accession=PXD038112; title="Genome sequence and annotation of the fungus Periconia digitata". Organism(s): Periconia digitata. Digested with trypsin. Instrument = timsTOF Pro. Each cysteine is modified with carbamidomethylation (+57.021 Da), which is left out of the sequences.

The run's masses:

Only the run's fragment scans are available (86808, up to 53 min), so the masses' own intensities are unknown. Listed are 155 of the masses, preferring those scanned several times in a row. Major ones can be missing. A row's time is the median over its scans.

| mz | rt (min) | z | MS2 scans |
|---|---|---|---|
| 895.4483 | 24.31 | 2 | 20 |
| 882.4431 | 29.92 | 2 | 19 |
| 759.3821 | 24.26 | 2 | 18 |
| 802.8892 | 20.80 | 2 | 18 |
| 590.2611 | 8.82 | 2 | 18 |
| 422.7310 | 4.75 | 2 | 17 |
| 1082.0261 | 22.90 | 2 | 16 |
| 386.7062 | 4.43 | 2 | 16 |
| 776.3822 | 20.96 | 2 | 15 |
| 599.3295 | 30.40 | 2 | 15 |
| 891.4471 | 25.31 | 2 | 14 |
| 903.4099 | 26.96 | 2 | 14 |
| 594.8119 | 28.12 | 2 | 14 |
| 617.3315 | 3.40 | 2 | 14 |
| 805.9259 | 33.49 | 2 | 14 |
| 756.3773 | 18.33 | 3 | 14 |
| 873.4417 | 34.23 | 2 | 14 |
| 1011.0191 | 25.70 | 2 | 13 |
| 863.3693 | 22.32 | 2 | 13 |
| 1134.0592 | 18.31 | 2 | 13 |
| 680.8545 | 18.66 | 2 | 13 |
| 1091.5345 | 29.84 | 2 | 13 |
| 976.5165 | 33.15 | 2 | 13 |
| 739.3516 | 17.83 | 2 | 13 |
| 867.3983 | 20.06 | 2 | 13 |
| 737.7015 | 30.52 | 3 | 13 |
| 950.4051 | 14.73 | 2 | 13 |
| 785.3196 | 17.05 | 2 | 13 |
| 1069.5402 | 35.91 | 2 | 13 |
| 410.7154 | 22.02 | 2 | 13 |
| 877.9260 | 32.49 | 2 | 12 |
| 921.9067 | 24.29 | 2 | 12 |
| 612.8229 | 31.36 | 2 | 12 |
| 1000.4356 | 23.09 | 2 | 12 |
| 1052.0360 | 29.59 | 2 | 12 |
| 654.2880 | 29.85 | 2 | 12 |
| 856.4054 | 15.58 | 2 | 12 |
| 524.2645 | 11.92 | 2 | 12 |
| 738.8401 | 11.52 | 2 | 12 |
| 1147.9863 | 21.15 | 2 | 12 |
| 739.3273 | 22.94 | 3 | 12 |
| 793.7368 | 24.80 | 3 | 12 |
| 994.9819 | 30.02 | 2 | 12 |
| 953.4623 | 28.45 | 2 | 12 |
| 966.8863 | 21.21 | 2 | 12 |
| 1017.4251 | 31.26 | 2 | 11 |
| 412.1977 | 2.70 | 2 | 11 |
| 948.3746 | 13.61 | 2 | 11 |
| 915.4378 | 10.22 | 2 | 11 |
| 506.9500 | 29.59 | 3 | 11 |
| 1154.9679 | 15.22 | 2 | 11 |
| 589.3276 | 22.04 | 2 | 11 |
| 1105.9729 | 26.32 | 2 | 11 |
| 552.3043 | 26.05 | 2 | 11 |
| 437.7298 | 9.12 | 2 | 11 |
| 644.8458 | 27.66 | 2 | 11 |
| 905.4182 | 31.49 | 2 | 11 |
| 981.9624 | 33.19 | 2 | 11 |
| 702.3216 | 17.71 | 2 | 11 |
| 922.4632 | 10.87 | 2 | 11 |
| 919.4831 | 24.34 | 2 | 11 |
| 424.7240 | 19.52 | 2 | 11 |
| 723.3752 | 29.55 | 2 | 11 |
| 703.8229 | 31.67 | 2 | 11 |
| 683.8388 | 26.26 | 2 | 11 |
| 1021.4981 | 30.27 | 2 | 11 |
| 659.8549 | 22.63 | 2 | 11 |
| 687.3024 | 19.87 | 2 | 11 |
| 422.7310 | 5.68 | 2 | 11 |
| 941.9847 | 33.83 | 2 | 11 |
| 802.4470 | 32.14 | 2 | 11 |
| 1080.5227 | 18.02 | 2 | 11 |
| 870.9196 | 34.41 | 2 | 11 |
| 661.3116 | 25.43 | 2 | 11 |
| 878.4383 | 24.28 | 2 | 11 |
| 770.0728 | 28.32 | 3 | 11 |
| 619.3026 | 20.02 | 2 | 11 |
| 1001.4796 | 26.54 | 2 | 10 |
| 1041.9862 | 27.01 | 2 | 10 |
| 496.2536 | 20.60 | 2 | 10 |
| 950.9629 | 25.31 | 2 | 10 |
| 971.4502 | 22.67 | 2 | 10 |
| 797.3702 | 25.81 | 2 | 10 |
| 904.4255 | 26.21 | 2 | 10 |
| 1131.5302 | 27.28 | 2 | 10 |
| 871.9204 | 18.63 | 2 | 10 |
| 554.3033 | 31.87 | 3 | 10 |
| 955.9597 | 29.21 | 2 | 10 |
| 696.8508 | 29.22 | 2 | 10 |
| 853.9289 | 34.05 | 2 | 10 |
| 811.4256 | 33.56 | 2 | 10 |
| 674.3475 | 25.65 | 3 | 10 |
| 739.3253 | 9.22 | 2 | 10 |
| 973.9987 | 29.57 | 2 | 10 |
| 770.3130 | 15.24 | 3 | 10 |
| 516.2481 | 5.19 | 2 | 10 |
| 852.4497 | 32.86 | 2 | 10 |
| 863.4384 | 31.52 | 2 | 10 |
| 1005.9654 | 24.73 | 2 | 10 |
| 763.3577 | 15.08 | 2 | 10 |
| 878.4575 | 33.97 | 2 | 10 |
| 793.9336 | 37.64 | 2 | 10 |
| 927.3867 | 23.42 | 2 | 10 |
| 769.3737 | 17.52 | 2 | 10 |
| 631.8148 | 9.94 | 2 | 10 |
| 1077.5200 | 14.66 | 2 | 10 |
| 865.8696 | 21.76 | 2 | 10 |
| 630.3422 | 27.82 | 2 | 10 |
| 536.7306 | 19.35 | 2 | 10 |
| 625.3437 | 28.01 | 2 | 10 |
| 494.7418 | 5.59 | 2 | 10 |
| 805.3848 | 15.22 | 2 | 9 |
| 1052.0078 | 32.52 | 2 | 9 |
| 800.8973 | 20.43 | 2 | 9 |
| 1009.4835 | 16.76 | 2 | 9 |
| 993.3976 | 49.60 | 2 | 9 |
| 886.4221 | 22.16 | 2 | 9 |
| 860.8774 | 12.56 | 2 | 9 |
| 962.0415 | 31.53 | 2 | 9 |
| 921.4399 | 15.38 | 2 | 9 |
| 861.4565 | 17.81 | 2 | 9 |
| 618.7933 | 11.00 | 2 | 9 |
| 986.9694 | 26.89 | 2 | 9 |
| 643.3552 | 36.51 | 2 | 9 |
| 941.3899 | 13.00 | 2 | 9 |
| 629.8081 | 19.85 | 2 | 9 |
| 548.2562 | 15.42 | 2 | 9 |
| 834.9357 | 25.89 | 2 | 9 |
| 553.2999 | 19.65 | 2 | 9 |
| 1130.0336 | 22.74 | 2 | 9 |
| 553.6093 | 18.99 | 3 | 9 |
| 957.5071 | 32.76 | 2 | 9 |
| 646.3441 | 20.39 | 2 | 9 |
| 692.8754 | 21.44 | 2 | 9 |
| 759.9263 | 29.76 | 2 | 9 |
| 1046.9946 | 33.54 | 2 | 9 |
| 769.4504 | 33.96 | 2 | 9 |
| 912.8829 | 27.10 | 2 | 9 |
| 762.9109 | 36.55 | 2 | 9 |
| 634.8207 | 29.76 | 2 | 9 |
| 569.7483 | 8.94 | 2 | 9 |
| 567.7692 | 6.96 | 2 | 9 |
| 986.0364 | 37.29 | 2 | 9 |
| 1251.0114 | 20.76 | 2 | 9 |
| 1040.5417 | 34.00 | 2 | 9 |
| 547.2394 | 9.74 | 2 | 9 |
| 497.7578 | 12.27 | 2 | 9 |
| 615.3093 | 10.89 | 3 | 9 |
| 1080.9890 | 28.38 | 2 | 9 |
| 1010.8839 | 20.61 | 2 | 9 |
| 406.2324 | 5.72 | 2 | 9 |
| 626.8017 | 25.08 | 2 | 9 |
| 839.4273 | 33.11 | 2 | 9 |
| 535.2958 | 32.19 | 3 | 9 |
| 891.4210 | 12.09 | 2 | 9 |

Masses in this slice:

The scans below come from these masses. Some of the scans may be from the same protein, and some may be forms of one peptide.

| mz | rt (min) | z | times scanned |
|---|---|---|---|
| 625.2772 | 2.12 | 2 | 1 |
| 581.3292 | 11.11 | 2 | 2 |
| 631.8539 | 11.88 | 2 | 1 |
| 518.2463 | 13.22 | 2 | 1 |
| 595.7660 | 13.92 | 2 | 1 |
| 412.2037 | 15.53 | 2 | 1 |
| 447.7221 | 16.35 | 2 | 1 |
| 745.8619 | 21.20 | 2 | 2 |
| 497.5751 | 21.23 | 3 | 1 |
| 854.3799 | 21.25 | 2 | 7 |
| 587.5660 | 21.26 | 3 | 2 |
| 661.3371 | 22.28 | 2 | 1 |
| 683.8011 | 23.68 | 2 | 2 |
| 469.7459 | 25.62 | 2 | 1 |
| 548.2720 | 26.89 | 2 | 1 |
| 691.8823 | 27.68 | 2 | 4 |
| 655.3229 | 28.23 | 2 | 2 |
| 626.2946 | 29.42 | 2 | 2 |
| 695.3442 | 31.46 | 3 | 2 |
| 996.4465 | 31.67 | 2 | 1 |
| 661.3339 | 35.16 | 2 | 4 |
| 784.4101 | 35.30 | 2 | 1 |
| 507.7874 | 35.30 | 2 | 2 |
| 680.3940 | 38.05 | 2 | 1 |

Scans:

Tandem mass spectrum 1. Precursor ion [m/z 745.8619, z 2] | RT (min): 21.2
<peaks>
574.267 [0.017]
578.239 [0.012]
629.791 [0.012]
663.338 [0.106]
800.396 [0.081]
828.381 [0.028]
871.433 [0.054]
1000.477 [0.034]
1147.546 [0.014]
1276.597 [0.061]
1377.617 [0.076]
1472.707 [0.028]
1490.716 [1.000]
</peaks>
Assignments: 1490.72 = precursor, 663.34 = y5, 800.40 = y6, 1377.62 = y11, 1276.60 = y10, 871.43 = y7, 1000.48 = y8, 828.38 = b7, 574.27 = y9++, 1147.55 = y9, 629.79 = y10-H2O++
Likeliest peptide: ITEFEAHPDYIR, probability 99%
From: Coatomer subunit beta' (PDIGIT_LOCUS10236, A0A9W4XML4)

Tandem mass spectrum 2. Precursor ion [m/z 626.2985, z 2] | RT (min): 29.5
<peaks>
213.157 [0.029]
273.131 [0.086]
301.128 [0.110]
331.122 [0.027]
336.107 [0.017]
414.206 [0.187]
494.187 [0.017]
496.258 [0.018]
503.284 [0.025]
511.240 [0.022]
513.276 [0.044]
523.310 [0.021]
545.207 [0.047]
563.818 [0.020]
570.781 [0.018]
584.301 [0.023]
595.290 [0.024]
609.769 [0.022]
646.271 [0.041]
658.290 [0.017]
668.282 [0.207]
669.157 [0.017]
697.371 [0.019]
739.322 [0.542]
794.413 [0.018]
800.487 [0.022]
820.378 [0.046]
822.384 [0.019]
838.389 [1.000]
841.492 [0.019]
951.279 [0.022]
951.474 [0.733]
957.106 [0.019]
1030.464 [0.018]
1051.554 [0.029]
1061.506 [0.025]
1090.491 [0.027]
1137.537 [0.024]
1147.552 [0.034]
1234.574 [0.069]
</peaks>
Assignments: 838.39 = y8, 951.47 = y9, 739.32 = y7, 668.28 = y6, 414.21 = b3, 301.13 = b2, 273.13 = a2, 820.38 = y8-H2O, 513.28 = b4, 213.16 = internal-IV, 331.12 = internal-AGSD, 1137.54 = y10, 496.26 = b4-NH3
Likeliest peptide: NWIVAGSDDFK, probability 99%
From: Coatomer subunit beta' (PDIGIT_LOCUS10236, A0A9W4XML4)

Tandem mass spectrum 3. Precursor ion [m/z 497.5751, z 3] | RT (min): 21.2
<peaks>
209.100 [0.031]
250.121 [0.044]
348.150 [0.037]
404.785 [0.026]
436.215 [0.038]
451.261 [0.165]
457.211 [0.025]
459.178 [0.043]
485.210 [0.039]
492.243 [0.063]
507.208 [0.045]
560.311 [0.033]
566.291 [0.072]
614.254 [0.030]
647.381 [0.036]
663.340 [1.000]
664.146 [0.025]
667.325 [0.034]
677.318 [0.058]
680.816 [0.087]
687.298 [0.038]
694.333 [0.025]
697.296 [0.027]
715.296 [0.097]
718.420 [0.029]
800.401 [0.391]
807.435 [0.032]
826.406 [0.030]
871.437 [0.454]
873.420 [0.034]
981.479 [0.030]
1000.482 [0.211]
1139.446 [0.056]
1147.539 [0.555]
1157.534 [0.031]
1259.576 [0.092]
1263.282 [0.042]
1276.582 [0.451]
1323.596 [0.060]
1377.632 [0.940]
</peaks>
The same neutral mass as scan 1, in a different charge state and at about the same time. The peaks in common include scan 1's y5, y6, y7, y8, y9, y10 and y11.
Assignments: 663.34 = y5, 1377.63 = y11, 1147.54 = y9, 871.44 = y7, 1276.58 = y10, 800.40 = y6, 1000.48 = y8, 451.26 = y3, 1259.58 = y10-NH3, 680.82 = y11-NH3++, 566.29 = y4, 507.21 = internal-TEFE, 485.21 = internal-FEAH, 436.22 = y7++, 348.15 = internal-FEA, 209.10 = internal-AH
Likeliest peptide: ITEFEAHPDYIR, probability 99%
From: Coatomer subunit beta' (PDIGIT_LOCUS10236, A0A9W4XML4)

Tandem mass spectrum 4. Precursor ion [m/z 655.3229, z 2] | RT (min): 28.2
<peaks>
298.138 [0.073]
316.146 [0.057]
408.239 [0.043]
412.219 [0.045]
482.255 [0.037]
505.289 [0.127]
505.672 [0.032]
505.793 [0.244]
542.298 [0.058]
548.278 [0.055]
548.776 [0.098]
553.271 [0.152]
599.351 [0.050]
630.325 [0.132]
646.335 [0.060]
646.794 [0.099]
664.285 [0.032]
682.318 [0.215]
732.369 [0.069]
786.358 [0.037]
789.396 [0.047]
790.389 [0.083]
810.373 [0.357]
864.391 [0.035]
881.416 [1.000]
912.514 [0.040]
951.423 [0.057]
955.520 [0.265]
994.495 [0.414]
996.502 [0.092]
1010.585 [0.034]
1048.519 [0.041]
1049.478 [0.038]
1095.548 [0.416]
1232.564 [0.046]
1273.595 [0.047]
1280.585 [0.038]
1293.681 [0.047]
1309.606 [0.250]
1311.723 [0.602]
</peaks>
Assignments: 881.42 = y7, 1095.55 = y9, 994.50 = y8, 810.37 = y6, 682.32 = y5, 553.27 = y4, 298.14 = b3-H2O, 316.15 = b3, 548.28 = y9++, 482.26 = b5-H2O, 864.39 = y7-NH3
Likeliest peptide: DVTLAQECFVK, probability 99%
From: Coatomer subunit beta' (PDIGIT_LOCUS10236, A0A9W4XML4)

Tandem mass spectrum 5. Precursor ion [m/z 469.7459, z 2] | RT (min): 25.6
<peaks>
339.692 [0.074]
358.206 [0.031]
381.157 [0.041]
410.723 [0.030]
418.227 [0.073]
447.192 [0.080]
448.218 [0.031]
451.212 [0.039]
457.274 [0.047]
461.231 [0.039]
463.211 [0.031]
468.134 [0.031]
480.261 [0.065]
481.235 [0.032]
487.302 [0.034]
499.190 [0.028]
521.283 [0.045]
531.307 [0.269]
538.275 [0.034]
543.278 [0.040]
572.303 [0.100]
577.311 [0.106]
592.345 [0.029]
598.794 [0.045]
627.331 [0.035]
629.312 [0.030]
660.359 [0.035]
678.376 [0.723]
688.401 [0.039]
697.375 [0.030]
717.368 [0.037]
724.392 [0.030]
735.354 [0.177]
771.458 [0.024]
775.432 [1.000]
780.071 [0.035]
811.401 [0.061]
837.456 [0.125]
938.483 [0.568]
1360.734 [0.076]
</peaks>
Assignments: 775.43 = y7, 678.38 = y6, 531.31 = y5, 735.35 = b6, 572.30 = internal-PFIVD, 339.69 = y6++, 418.23 = y4, 457.27 = internal-PFIV, 461.23 = precursor-NH3++, 717.37 = b6-H2O, 660.36 = y6-H2O
Likeliest peptide: YPFIVDGK, probability 98%
From: KOW domain-containing protein (PDIGIT_LOCUS11195, A0A9W4XNI9)

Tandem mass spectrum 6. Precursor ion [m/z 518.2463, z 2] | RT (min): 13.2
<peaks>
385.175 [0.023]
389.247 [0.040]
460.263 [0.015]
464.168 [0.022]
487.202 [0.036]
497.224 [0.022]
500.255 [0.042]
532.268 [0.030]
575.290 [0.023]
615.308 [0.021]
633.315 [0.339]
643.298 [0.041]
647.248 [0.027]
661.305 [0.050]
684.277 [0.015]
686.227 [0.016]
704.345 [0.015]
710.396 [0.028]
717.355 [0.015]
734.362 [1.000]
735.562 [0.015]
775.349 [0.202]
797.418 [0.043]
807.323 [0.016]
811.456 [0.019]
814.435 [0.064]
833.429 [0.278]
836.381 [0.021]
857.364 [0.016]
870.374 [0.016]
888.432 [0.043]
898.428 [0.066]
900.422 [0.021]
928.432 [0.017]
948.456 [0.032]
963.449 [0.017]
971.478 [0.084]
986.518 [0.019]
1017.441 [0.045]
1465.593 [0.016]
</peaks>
Assignments: 734.36 = y6, 633.32 = y5, 833.43 = y7, 389.25 = y3, 948.46 = y8, 647.25 = b6, 615.31 = y5-H2O
Likeliest peptide: SDVTDETLR, probability 99%
From: KOW domain-containing protein (PDIGIT_LOCUS11195, A0A9W4XNI9)

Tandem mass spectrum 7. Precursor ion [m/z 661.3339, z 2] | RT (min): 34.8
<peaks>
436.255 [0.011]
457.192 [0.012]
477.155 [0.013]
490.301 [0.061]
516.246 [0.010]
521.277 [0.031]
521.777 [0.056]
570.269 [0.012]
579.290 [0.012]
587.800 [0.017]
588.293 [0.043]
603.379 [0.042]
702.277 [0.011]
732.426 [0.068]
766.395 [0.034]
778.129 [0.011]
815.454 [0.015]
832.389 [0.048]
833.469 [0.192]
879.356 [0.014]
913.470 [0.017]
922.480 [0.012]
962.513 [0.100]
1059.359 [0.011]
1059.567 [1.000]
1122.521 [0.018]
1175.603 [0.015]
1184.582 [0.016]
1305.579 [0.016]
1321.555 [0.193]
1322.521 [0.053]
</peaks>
Assignments: 1059.57 = y9, 833.47 = y7, 962.51 = y8, 732.43 = y6, 490.30 = y4, 521.78 = y9-NH3++, 603.38 = y5, 521.28 = y9-H2O++, 587.80 = y10++, 815.45 = y7-H2O, 579.29 = y10-NH3++, 457.19 = internal-PETE
Likeliest peptide: FDPETELPVFK, probability 99%
From: KOW domain-containing protein (PDIGIT_LOCUS11195, A0A9W4XNI9)

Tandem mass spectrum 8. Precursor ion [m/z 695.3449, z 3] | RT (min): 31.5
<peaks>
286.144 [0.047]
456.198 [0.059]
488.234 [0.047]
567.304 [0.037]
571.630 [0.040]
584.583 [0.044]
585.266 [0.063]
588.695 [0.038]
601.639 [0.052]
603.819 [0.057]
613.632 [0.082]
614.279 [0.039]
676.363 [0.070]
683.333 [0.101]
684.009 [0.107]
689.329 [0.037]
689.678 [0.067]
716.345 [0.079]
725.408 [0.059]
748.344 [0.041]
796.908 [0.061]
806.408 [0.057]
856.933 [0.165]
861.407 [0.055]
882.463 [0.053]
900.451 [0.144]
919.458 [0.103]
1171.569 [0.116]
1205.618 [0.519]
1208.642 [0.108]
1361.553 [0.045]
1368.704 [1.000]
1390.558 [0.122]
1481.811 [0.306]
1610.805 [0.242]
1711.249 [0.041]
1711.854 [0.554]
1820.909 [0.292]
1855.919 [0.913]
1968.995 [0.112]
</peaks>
Assignments: 1368.70 = y12, 1855.92 = y17, 1711.85 = y15, 1205.62 = y11, 1481.81 = y13, 1610.81 = y14, 1969.00 = y18, 919.46 = y17-H2O++, 716.35 = b7, 689.68 = precursor-NH3+++, 796.91 = y14-H2O++, 456.20 = b5-H2O, 861.41 = b8-H2O, 286.14 = b3
Likeliest peptide: DLGSTEIYPQSLLHSPNGR, probability 90%
From: Coatomer subunit beta' (PDIGIT_LOCUS10236, A0A9W4XML4)

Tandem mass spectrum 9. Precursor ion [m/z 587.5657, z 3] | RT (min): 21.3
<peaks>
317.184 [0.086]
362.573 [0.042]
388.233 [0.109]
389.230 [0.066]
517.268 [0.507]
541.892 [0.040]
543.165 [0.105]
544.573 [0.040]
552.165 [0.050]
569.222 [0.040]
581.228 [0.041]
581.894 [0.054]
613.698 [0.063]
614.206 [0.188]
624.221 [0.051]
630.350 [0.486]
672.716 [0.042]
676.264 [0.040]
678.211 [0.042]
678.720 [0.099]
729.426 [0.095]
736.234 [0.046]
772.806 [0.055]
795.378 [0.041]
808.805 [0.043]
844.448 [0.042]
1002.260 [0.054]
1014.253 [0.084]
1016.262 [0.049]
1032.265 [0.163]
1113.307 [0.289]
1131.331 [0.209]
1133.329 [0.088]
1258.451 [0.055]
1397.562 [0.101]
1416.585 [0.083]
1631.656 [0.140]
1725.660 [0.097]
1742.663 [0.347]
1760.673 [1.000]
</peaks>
Assignments: 1760.67 = precursor, 517.27 = y5, 630.35 = y6, 1113.31 = b10-H2O, 1131.33 = b10, 1032.27 = b9, 1631.66 = y15, 388.23 = y4, 1397.56 = y13-H2O, 729.43 = y7, 1014.25 = b9-H2O, 772.81 = y14++, 581.89 = precursor-NH3+++, 844.45 = y8, 569.22 = y10-NH3++
Likeliest peptide: ESESSSQEDVLEAAAR, carrying an iron(III) ion in place of three protons (+52.911 Da) at an undetermined site, probability 40%
From: DUF1279 domain-containing protein (PDIGIT_LOCUS11311, A0A9W4ULI9), if the peptide is right

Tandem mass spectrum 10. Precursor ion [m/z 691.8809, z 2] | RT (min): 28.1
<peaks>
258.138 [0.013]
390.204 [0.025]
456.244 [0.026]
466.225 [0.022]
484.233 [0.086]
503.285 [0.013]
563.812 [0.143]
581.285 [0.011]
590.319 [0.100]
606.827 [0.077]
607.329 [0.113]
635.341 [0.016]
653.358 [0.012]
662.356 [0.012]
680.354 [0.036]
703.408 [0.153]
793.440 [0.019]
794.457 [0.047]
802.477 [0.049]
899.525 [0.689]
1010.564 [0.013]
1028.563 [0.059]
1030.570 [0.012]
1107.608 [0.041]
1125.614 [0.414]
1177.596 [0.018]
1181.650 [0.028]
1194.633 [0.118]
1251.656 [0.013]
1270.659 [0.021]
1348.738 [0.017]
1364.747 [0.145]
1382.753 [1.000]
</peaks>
Assignments: 1382.75 = precursor, 899.53 = y8, 1125.61 = y10, 703.41 = y6, 1194.63 = y11-H2O, 607.33 = y11++ iso1, 590.32 = y5, 484.23 = b5, 606.83 = y11++, 1028.56 = y9, 802.48 = y7, 1107.61 = y10-H2O, 680.35 = b7, 456.24 = a5, 390.20 = y3, 466.23 = b5-H2O, 793.44 = b8, 635.34 = y12++, 1010.56 = y9-H2O, 503.29 = y4, 258.14 = b3, 1251.66 = y12-H2O, 662.36 = b7-H2O, 581.29 = b6
Likeliest peptide: LGSPEPVLSLSQR, probability 99%
From: DUF1279 domain-containing protein (PDIGIT_LOCUS11311, A0A9W4ULI9)

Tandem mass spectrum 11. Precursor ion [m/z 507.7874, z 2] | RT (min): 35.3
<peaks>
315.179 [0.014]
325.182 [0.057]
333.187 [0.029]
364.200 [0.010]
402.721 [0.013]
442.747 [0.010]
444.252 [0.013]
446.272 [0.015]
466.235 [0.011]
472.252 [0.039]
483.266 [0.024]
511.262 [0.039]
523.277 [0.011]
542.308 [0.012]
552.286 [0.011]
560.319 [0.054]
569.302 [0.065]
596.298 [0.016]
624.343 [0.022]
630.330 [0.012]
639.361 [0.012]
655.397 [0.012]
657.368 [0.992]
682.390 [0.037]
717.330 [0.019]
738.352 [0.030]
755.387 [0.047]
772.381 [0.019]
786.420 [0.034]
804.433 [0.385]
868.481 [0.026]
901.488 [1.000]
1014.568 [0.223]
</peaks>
Assignments: 901.49 = y7, 657.37 = y5, 804.43 = y6, 1014.57 = precursor, 569.30 = b5, 325.18 = internal-PNL, 560.32 = y4, 755.39 = internal-PFPNLW, 472.25 = internal-FPNL, 511.26 = internal-PNLW, 682.39 = b6, 333.19 = y2, 868.48 = b7, 446.27 = y3, 315.18 = y2-H2O, 402.72 = y6++, 542.31 = y4-H2O, 552.29 = b5-NH3
Likeliest peptide: IPFPNLWK, probability 99%
From: DUF1279 domain-containing protein (PDIGIT_LOCUS11311, A0A9W4ULI9)

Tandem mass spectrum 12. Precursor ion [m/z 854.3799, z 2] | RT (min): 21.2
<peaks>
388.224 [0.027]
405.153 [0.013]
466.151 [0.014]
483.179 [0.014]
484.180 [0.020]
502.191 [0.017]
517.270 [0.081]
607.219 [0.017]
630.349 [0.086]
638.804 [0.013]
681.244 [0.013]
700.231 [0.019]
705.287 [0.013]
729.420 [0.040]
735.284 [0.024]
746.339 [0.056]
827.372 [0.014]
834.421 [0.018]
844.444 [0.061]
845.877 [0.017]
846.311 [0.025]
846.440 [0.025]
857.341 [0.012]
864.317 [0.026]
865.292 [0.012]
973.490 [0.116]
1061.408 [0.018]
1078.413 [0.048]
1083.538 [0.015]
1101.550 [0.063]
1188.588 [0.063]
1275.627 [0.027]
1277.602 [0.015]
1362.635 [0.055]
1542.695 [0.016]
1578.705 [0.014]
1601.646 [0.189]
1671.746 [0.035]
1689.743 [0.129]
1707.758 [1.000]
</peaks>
Assignments: 1707.76 = precursor, 973.49 = y9, 630.35 = y6, 517.27 = y5, 1101.55 = y10, 1188.59 = y11, 844.44 = y8, 746.34 = y14++, 1362.64 = y13, 1078.41 = b10, 729.42 = y7, 388.22 = y4, 1275.63 = y12, 864.32 = b8, 846.31 = b8-H2O, 735.28 = b7, 1061.41 = b10-NH3, 607.22 = b6, 845.88 = precursor-NH3++, 1083.54 = y10-H2O, 1578.71 = y15
Likeliest peptide: ESESSSQEDVLEAAAR, probability 99%
From: DUF1279 domain-containing protein (PDIGIT_LOCUS11311, A0A9W4ULI9)

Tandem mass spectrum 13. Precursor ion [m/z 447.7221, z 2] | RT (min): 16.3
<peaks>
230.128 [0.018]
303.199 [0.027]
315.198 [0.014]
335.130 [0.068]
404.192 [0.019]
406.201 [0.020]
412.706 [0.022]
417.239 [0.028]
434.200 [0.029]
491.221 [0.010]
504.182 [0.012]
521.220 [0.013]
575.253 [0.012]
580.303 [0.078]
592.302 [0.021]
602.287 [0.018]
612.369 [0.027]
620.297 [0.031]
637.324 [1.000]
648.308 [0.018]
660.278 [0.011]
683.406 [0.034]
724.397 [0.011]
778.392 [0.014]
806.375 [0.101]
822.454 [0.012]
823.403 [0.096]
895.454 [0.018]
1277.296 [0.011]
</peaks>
Assignments: 637.32 = y6, 806.38 = y7-NH3, 823.40 = y7, 580.30 = y5, 335.13 = internal-GYN, 620.30 = y6-NH3, 434.20 = internal-GYNV, 417.24 = y4, 303.20 = y3, 230.13 = a2
Likeliest peptide: AWGYNVGK, probability 99%
From: DUF1279 domain-containing protein (PDIGIT_LOCUS11311, A0A9W4ULI9)

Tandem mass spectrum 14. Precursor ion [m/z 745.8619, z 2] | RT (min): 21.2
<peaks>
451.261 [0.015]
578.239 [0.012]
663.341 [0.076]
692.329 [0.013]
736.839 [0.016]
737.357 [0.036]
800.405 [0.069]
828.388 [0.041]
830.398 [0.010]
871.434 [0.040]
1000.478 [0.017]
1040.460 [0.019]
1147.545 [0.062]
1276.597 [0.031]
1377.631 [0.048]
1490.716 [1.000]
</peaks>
Same precursor as scan 1 and at about the same time. Shared peaks include scan 1's b7, y5, y6, y7, y8, y9, y10 and y11.
Assignments: 1490.72 = precursor, 663.34 = y5, 800.41 = y6, 1147.55 = y9, 1377.63 = y11, 828.39 = b7, 871.43 = y7, 737.36 = precursor-NH3++, 1276.60 = y10, 1040.46 = b9, 1000.48 = y8, 451.26 = y3
Likeliest peptide: ITEFEAHPDYIR, probability 99%
From: Coatomer subunit beta' (PDIGIT_LOCUS10236, A0A9W4XML4)

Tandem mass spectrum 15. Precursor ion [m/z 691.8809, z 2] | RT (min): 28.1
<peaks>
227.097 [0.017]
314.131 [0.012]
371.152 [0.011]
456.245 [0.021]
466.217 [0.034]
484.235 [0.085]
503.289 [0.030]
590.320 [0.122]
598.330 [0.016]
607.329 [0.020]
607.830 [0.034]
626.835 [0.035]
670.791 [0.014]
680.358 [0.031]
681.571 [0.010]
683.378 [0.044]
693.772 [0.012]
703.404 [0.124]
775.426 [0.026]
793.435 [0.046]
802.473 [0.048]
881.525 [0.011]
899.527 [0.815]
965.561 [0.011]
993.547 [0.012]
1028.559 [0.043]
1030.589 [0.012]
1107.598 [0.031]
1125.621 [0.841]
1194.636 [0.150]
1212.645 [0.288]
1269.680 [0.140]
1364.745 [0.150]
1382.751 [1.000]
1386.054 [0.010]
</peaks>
The same precursor as scan 10 and at about the same time. The peaks in common include scan 10's b8, y4, y5, y6, y7, y8, y9 and y10.
Assignments: 1382.75 = precursor, 1125.62 = y10, 899.53 = y8, 1212.65 = y11, 1194.64 = y11-H2O, 1269.68 = y12, 703.40 = y6, 590.32 = y5, 484.24 = b5, 802.47 = y7, 793.44 = b8, 683.38 = precursor-NH3++, 1028.56 = y9, 626.84 = y12-NH3++, 466.22 = b5-H2O, 1107.60 = y10-H2O, 680.36 = b7, 503.29 = y4, 775.43 = b8-H2O, 993.55 = b10, 314.13 = internal-SPE, 965.56 = a10, 371.15 = internal-GSPE, 881.53 = y8-H2O
Likeliest peptide: LGSPEPVLSLSQR, probability 99%
From: DUF1279 domain-containing protein (PDIGIT_LOCUS11311, A0A9W4ULI9)

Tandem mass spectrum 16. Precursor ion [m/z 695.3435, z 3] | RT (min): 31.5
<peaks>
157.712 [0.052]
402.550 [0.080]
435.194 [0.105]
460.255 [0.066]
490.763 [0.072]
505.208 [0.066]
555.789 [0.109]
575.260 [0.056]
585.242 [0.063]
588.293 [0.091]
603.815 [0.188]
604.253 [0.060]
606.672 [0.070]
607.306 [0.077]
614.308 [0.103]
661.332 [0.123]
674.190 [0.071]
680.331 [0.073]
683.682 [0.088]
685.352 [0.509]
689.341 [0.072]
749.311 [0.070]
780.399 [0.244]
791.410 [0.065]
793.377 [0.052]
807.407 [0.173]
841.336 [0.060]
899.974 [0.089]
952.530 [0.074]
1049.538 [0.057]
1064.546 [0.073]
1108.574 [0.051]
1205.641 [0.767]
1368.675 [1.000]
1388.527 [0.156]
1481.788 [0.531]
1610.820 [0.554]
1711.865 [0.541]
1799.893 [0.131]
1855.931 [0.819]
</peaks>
The same precursor as scan 8 and at about the same time. Recurring here: scan 8's y11, y12, y13, y14, y15 and y17.
Assignments: 1368.68 = y12, 1855.93 = y17, 1205.64 = y11, 1610.82 = y14, 1711.87 = y15, 1481.79 = y13, 780.40 = y7, 899.97 = y16++, 490.76 = y9++, 689.34 = precursor-H2O+++, 585.24 = b6-H2O, 1108.57 = y10
Likeliest peptide: DLGSTEIYPQSLLHSPNGR, probability 99%
From: Coatomer subunit beta' (PDIGIT_LOCUS10236, A0A9W4XML4)

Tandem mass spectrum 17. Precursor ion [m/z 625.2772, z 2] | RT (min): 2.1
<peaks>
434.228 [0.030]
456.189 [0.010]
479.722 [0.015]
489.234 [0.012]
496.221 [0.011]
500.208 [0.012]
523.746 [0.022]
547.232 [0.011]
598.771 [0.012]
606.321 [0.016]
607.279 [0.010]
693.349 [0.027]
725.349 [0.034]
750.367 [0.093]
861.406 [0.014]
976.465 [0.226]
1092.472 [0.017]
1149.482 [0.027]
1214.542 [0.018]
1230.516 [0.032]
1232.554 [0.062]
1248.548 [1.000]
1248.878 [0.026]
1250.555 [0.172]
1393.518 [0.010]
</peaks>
Assignments: 976.47 = y10, 750.37 = y8, 434.23 = y4, 693.35 = y7, 523.75 = y11-NH3++, 606.32 = y6, 861.41 = y9-H2O, 500.21 = b5
Likeliest peptide: EGSPEGSATTTGR, probability 90%
From: DUF1279 domain-containing protein (PDIGIT_LOCUS11311, A0A9W4ULI9)

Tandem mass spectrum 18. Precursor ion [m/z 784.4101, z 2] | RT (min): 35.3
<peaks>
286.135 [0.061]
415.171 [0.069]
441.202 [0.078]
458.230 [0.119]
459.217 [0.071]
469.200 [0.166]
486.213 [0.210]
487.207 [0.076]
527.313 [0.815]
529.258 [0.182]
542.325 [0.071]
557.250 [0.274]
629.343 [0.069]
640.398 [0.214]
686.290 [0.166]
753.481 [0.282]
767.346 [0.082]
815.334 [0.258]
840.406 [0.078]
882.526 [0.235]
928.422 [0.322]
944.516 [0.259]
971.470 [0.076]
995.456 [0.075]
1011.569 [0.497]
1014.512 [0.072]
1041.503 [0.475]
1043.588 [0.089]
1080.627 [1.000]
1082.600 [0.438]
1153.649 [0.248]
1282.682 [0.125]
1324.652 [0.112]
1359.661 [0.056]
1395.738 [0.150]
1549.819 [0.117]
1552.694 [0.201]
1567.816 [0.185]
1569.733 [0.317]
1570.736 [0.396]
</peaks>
Assignments: 527.31 = y5, 1011.57 = y9, 1041.50 = b10, 1082.60 = y10, 928.42 = b9, 753.48 = y7, 557.25 = b6, 815.33 = b8, 1153.65 = y11, 882.53 = y8, 640.40 = y6, 486.21 = b5, 1567.82 = precursor, 529.26 = a6, 686.29 = b7, 1395.74 = y13, 1282.68 = y12, 1324.65 = b13, 415.17 = b4, 286.14 = b3
Likeliest peptide: GDLEAAEELLPSVPK, probability 99%
From: Coatomer subunit beta' (PDIGIT_LOCUS10236, A0A9W4XML4)

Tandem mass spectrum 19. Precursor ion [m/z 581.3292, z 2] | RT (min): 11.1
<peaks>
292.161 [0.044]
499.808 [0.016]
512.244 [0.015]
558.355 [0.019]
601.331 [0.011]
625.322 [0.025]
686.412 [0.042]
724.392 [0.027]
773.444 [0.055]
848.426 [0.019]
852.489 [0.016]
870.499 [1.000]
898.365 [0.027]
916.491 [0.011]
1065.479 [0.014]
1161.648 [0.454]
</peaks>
Assignments: 870.50 = y9, 1161.65 = precursor, 773.44 = y8, 292.16 = b2, 686.41 = y7, 558.36 = y6, 852.49 = y9-H2O, 499.81 = y10++, 512.24 = internal-PSQAAG, 916.49 = b9
Likeliest peptide: YKPSQAAGLVK, probability 99%
From: Coatomer subunit beta' (PDIGIT_LOCUS10236, A0A9W4XML4)

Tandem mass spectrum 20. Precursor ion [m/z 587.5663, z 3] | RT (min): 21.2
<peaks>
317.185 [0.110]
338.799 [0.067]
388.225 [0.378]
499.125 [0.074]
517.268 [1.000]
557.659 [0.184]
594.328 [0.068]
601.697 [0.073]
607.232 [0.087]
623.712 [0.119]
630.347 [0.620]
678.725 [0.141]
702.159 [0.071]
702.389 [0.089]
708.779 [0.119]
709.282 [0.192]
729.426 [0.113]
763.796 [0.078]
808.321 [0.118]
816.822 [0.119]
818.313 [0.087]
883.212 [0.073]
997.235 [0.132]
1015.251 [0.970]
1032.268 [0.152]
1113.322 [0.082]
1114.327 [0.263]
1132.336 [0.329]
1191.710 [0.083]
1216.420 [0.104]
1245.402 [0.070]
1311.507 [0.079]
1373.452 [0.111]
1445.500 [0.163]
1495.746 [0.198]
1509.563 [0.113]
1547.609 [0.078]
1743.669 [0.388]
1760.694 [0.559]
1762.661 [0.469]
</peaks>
Assignments: 517.27 = y5, 1015.25 = b9-NH3, 630.35 = y6, 388.23 = y4, 1032.27 = b9, 729.43 = y7, 1373.45 = b12, 317.19 = y3, 1113.32 = b10-H2O, 763.80 = y14-H2O++
Likeliest peptide: ESESSSQEDVLEAAAR, carrying an iron(III) ion in place of three protons (+52.911 Da) at an undetermined site, probability 40%
From: DUF1279 domain-containing protein (PDIGIT_LOCUS11311, A0A9W4ULI9), if the peptide is right

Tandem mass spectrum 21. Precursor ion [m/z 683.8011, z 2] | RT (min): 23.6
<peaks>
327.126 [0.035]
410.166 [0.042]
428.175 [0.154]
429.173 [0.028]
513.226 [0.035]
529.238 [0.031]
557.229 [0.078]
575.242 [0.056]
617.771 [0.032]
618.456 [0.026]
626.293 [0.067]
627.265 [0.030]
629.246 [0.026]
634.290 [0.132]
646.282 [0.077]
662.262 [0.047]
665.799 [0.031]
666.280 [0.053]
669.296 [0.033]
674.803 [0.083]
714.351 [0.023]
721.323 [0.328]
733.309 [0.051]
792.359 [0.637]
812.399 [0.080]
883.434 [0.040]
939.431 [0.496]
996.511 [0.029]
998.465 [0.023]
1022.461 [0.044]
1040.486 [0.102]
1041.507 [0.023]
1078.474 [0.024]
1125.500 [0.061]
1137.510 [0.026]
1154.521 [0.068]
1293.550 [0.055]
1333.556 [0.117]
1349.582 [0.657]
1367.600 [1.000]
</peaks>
Assignments: 792.36 = y7, 939.43 = y8, 721.32 = y6, 428.18 = b4, 634.29 = y5, 1040.49 = y9, 674.80 = precursor-H2O++, 557.23 = b5-H2O, 646.28 = b6, 1154.52 = y10, 626.29 = y11++, 575.24 = b5, 733.31 = b7, 1022.46 = y9-H2O, 410.17 = b4-H2O, 327.13 = b3, 617.77 = y11-NH3++, 629.25 = b6-NH3, 1137.51 = y10-NH3
Likeliest peptide: DPNTFASACLDR, probability 99%
From: Coatomer subunit beta' (PDIGIT_LOCUS10236, A0A9W4XML4)

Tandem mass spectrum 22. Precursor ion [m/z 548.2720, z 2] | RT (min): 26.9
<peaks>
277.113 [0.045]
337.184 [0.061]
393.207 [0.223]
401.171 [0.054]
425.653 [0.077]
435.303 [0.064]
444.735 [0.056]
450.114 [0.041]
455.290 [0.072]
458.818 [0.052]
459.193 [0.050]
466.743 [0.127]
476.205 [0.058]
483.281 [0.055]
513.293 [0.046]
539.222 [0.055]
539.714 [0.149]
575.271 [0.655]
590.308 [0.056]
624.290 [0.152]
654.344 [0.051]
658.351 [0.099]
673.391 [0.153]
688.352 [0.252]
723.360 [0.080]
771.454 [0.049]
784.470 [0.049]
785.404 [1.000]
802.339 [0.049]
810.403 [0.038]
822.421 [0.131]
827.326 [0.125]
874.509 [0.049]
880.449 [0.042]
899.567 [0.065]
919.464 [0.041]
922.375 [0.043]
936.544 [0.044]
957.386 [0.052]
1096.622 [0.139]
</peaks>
Assignments: 785.40 = y7, 575.27 = y5, 688.35 = y6, 393.21 = y7++, 466.74 = y8++, 476.21 = y4
Likeliest peptide: YFPIVEGDR, probability 99%
From: KOW domain-containing protein (PDIGIT_LOCUS11195, A0A9W4XNI9)

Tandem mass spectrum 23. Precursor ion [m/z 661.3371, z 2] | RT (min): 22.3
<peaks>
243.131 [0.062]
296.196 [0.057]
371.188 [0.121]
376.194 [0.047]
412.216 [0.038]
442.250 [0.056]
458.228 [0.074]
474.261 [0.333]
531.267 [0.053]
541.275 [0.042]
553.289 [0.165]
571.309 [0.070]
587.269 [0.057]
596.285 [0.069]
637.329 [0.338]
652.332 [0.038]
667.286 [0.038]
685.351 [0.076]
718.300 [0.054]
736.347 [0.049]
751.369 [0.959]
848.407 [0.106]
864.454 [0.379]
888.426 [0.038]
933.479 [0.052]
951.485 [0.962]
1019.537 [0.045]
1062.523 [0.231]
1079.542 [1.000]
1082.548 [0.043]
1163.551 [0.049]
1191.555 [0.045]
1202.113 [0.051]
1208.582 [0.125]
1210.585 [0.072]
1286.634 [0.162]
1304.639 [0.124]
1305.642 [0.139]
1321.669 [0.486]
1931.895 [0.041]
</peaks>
Assignments: 1079.54 = y9, 951.49 = y8, 751.37 = y6, 1321.67 = precursor, 864.45 = y7, 637.33 = y5, 474.26 = y4, 1062.52 = y9-NH3, 553.29 = b5-H2O, 1208.58 = y10, 371.19 = b3, 848.41 = b7, 685.35 = b6, 458.23 = b4, 571.31 = b5, 596.29 = y10-NH3++, 243.13 = b2, 531.27 = y9-H2O++, 933.48 = y8-H2O, 376.19 = y6++, 1191.56 = y10-NH3, 652.33 = precursor-H2O++, 888.43 = b8-NH3
Likeliest peptide: LEQSLNYGLER, probability 99%
From: Coatomer subunit beta' (PDIGIT_LOCUS10236, A0A9W4XML4)

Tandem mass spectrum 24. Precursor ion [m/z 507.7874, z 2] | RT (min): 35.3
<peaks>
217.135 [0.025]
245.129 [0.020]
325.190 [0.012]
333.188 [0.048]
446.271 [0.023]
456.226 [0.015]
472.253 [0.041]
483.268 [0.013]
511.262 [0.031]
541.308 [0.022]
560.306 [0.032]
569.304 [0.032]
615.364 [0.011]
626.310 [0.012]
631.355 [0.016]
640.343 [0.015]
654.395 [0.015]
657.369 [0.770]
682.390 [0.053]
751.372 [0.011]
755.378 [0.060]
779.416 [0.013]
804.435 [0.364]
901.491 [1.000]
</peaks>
Same precursor as scan 11 and at about the same time. The peaks in common include scan 11's b5, b6, y2, y3, y4, y5, y6 and y7.
Assignments: 901.49 = y7, 657.37 = y5, 804.44 = y6, 755.38 = internal-PFPNLW, 682.39 = b6, 333.19 = y2, 472.25 = internal-FPNL, 560.31 = y4, 569.30 = b5, 511.26 = internal-PNLW, 446.27 = y3, 541.31 = a5, 245.13 = internal-PF, 640.34 = y5-NH3, 654.40 = a6
Likeliest peptide: IPFPNLWK, probability 98%
From: DUF1279 domain-containing protein (PDIGIT_LOCUS11311, A0A9W4ULI9)

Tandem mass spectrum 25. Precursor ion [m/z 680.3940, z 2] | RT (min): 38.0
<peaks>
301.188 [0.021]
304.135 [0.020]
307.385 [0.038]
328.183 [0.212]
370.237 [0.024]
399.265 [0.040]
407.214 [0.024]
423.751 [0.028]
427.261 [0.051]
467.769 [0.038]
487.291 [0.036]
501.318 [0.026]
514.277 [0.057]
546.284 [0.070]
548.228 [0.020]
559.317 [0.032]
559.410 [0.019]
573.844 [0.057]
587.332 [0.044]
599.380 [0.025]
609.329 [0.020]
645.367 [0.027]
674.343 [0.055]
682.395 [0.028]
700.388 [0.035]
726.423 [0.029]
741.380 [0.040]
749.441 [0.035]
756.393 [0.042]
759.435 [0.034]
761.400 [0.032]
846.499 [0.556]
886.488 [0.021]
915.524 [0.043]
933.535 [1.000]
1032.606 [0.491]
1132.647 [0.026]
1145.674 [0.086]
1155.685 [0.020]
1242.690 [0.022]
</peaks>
Assignments: 933.54 = y8, 846.50 = y7, 1032.61 = y9, 328.18 = b3, 1145.67 = y10, 514.28 = b5, 427.26 = b4, 915.52 = y8-H2O, 749.44 = y6, 423.75 = y7++
Likeliest peptide: DVLVSPTFLQLK, probability 90%
From: Uracil-DNA glycosylase (UNG1, A0A9W4XPJ3)

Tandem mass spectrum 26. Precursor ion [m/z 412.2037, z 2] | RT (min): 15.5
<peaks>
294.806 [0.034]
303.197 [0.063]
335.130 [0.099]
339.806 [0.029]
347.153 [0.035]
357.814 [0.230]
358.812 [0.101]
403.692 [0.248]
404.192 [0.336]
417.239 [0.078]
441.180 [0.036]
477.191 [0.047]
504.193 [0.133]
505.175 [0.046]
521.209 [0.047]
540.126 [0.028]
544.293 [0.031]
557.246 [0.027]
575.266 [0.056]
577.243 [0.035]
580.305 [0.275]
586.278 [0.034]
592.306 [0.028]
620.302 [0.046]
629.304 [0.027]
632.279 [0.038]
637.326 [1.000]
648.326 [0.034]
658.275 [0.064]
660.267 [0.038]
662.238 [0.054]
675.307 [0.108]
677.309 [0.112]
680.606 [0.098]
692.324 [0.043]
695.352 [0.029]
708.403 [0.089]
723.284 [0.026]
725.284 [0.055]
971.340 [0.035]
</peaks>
Against scan 13, this peptide measures about 71.04 Da lighter. Recurring here: that scan's y3, y4, y5 and y6.
Assignments: 637.33 = y6, 580.31 = y5, 403.69 = precursor-NH3++, 504.19 = b4-NH3, 677.31 = b6, 335.13 = internal-GYN, 417.24 = y4, 303.20 = y3, 521.21 = b4, 620.30 = y6-NH3, 660.27 = b6-NH3
Likeliest peptide: WGYNVGK, probability 98%
From: DUF1279 domain-containing protein (PDIGIT_LOCUS11311, A0A9W4ULI9)

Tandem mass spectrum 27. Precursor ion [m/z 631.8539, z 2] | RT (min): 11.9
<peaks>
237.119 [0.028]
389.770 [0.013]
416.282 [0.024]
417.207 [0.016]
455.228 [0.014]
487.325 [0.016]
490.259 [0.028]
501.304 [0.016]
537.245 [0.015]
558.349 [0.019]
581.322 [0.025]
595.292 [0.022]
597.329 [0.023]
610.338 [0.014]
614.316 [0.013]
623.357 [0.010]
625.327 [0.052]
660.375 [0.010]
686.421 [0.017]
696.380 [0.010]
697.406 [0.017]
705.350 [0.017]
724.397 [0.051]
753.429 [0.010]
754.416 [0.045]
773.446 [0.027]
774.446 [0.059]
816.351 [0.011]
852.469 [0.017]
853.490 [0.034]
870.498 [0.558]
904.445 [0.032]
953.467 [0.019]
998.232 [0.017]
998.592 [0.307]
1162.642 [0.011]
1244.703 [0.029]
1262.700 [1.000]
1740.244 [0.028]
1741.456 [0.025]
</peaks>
Compared with scan 19, the neutral mass is about 101.05 Da heavier. Shared peaks include scan 19's y6, y7, y8 and y9.
Assignments: 1262.70 = precursor, 870.50 = y9, 998.59 = y10, 904.45 = b9, 490.26 = b4, 237.12 = a2, 773.45 = y8, 581.32 = y11++, 416.28 = y4, 558.35 = y6, 705.35 = b6, 686.42 = y7, 487.33 = y5
Likeliest peptide: TYKPSQAAGLVK, probability 99%
From: Coatomer subunit beta' (PDIGIT_LOCUS10236, A0A9W4XML4)

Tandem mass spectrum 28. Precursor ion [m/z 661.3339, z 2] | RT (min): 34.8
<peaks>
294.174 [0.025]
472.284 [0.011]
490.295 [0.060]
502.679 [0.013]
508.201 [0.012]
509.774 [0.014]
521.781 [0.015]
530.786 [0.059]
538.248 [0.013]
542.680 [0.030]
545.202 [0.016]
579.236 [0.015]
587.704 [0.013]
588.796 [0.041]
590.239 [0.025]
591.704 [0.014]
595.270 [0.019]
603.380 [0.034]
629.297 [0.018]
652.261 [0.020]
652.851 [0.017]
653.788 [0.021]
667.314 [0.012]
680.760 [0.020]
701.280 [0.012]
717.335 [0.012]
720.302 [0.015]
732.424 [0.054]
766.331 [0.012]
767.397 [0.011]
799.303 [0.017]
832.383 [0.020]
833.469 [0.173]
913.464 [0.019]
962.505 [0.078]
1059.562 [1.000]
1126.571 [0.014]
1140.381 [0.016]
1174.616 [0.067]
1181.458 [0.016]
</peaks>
The same precursor as scan 7 and at about the same time. Recurring here: that scan's y4, y5, y6, y7, y8 and y9.
Assignments: 1059.56 = y9, 833.47 = y7, 962.51 = y8, 490.30 = y4, 732.42 = y6, 603.38 = y5, 294.17 = y2, 590.24 = b5, 521.78 = y9-NH3++, 701.28 = b6-H2O, 472.28 = y4-H2O
Likeliest peptide: FDPETELPVFK, probability 99%
From: KOW domain-containing protein (PDIGIT_LOCUS11195, A0A9W4XNI9)

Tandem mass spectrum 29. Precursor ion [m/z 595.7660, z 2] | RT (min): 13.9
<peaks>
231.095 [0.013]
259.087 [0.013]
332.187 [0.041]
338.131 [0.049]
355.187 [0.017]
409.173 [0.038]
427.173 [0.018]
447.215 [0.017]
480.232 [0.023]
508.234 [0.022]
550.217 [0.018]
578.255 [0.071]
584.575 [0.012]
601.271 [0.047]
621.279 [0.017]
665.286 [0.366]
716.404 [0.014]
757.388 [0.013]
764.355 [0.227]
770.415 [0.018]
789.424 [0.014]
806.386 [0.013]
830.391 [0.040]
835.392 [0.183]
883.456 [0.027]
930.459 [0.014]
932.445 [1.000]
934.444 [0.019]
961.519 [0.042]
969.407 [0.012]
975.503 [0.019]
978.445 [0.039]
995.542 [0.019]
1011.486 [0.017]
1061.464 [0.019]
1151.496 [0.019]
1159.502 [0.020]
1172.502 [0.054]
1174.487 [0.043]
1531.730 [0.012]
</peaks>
Assignments: 932.45 = y10, 665.29 = y7, 764.36 = y8, 835.39 = y9, 578.26 = y6, 338.13 = b3-H2O, 332.19 = y4, 409.17 = b4-H2O, 508.23 = b5-H2O, 427.17 = b4, 447.22 = y5, 231.10 = a2, 259.09 = b2
Likeliest peptide: EEPAVSMDAGGK, probability 99%
From: Coatomer subunit beta' (PDIGIT_LOCUS10236, A0A9W4XML4)

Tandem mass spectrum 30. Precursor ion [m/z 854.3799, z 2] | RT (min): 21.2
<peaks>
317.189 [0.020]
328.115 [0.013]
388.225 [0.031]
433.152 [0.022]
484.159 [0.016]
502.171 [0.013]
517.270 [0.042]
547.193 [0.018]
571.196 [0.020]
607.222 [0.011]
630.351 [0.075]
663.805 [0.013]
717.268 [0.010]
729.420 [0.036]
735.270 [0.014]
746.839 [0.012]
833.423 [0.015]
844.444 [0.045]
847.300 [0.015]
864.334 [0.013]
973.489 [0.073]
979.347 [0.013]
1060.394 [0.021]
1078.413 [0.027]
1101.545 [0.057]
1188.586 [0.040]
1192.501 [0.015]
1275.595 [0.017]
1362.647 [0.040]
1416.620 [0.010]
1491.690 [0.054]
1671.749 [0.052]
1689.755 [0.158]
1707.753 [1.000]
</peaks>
The same precursor as scan 12 and at about the same time. Shared peaks include that scan's y5, y6, y7, y8, y9, y10, y11 and y13.
Assignments: 1707.75 = precursor, 630.35 = y6, 973.49 = y9, 1101.55 = y10, 1491.69 = y14, 844.44 = y8, 517.27 = y5, 1362.65 = y13, 1188.59 = y11, 729.42 = y7, 388.23 = y4, 1078.41 = b10, 433.15 = b4, 1060.39 = b10-H2O, 317.19 = y3, 1275.60 = y12, 847.30 = b8-NH3, 735.27 = b7, 864.33 = b8, 502.17 = b5-H2O, 328.12 = b3-H2O, 979.35 = b9, 607.22 = b6, 717.27 = b7-H2O
Likeliest peptide: ESESSSQEDVLEAAAR, probability 99%
From: DUF1279 domain-containing protein (PDIGIT_LOCUS11311, A0A9W4ULI9)

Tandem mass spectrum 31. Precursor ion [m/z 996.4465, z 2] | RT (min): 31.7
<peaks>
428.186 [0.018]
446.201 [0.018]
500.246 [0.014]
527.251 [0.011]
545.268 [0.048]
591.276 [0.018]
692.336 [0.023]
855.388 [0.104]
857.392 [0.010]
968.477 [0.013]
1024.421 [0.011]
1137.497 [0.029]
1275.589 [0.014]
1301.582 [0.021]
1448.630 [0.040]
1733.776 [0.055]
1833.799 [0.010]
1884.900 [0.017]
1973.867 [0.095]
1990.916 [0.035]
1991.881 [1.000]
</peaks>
Assignments: 1991.88 = precursor, 855.39 = y7, 545.27 = b5, 1137.50 = b10, 692.34 = y6, 591.28 = y5, 446.20 = b4, 428.19 = b4-H2O, 1275.59 = y10, 968.48 = y8, 1024.42 = b9, 527.25 = b5-H2O, 1833.80 = y15
Likeliest peptide: TGTWVGDCFIYTNSTNR, probability 99%
From: Coatomer subunit beta' (PDIGIT_LOCUS10236, A0A9W4XML4)

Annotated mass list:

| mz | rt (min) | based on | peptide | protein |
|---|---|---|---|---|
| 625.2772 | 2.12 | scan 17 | EGSPEGSATTTGR | DUF1279 domain-containing protein (A0A9W4ULI9) |
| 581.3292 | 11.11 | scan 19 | YKPSQAAGLVK | Coatomer subunit beta' (A0A9W4XML4) |
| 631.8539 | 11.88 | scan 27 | TYKPSQAAGLVK | Coatomer subunit beta' (A0A9W4XML4) |
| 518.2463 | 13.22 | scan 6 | SDVTDETLR | KOW domain-containing protein (A0A9W4XNI9) |
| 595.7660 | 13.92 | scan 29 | EEPAVSMDAGGK | Coatomer subunit beta' (A0A9W4XML4) |
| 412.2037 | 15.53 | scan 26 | WGYNVGK | DUF1279 domain-containing protein (A0A9W4ULI9) |
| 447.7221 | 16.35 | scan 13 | AWGYNVGK | DUF1279 domain-containing protein (A0A9W4ULI9) |
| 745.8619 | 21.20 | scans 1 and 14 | ITEFEAHPDYIR | Coatomer subunit beta' (A0A9W4XML4) |
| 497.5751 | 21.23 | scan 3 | ITEFEAHPDYIR | Coatomer subunit beta' (A0A9W4XML4) |
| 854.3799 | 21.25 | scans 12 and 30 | ESESSSQEDVLEAAAR | DUF1279 domain-containing protein (A0A9W4ULI9) |
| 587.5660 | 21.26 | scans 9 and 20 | ESESSSQEDVLEAAAR plus an iron(III) ion in place of three protons (+52.911 Da), site not determined (only a guess) | DUF1279 domain-containing protein (A0A9W4ULI9), if the peptide is right |
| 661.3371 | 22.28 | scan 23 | LEQSLNYGLER | Coatomer subunit beta' (A0A9W4XML4) |
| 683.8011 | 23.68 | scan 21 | DPNTFASACLDR | Coatomer subunit beta' (A0A9W4XML4) |
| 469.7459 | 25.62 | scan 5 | YPFIVDGK | KOW domain-containing protein (A0A9W4XNI9) |
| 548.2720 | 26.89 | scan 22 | YFPIVEGDR | KOW domain-containing protein (A0A9W4XNI9) |
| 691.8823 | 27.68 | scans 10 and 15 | LGSPEPVLSLSQR | DUF1279 domain-containing protein (A0A9W4ULI9) |
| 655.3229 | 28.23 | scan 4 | DVTLAQECFVK | Coatomer subunit beta' (A0A9W4XML4) |
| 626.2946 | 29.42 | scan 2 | NWIVAGSDDFK | Coatomer subunit beta' (A0A9W4XML4) |
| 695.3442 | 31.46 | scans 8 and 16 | DLGSTEIYPQSLLHSPNGR | Coatomer subunit beta' (A0A9W4XML4) |
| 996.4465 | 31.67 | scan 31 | TGTWVGDCFIYTNSTNR | Coatomer subunit beta' (A0A9W4XML4) |
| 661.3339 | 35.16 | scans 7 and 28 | FDPETELPVFK | KOW domain-containing protein (A0A9W4XNI9) |
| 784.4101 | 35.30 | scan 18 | GDLEAAEELLPSVPK | Coatomer subunit beta' (A0A9W4XML4) |
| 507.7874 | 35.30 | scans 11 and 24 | IPFPNLWK | DUF1279 domain-containing protein (A0A9W4ULI9) |
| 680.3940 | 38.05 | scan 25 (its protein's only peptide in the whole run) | DVLVSPTFLQLK | UNG1 (rests on one peptide) |

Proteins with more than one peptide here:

- Scans 1, 2, 3, 4, 8, 14, 16, 18, 19, 21, 23, 27, 29 and 31: 11 peptides of Coatomer subunit beta' (PDIGIT_LOCUS10236, A0A9W4XML4). These scans cover residues 68-78, 90-101, 152-163, 262-272, 301-312, 344-362, 524-540, 599-613, 680-690 and 758-769 of its 858 residues.
- Scans 5, 6, 7, 22 and 28: 4 peptides of KOW domain-containing protein (PDIGIT_LOCUS11195, A0A9W4XNI9). These scans cover residues 130-137, 139-147, 260-270 and 384-392 of its 523 residues.
- Scans 10, 11, 12, 13, 15, 17, 24, 26 and 30: 6 peptides of DUF1279 domain-containing protein (PDIGIT_LOCUS11311, A0A9W4ULI9). These scans cover residues 94-106, 162-198 and 238-245 of its 249 residues. Scans 9 and 20 may belong here too.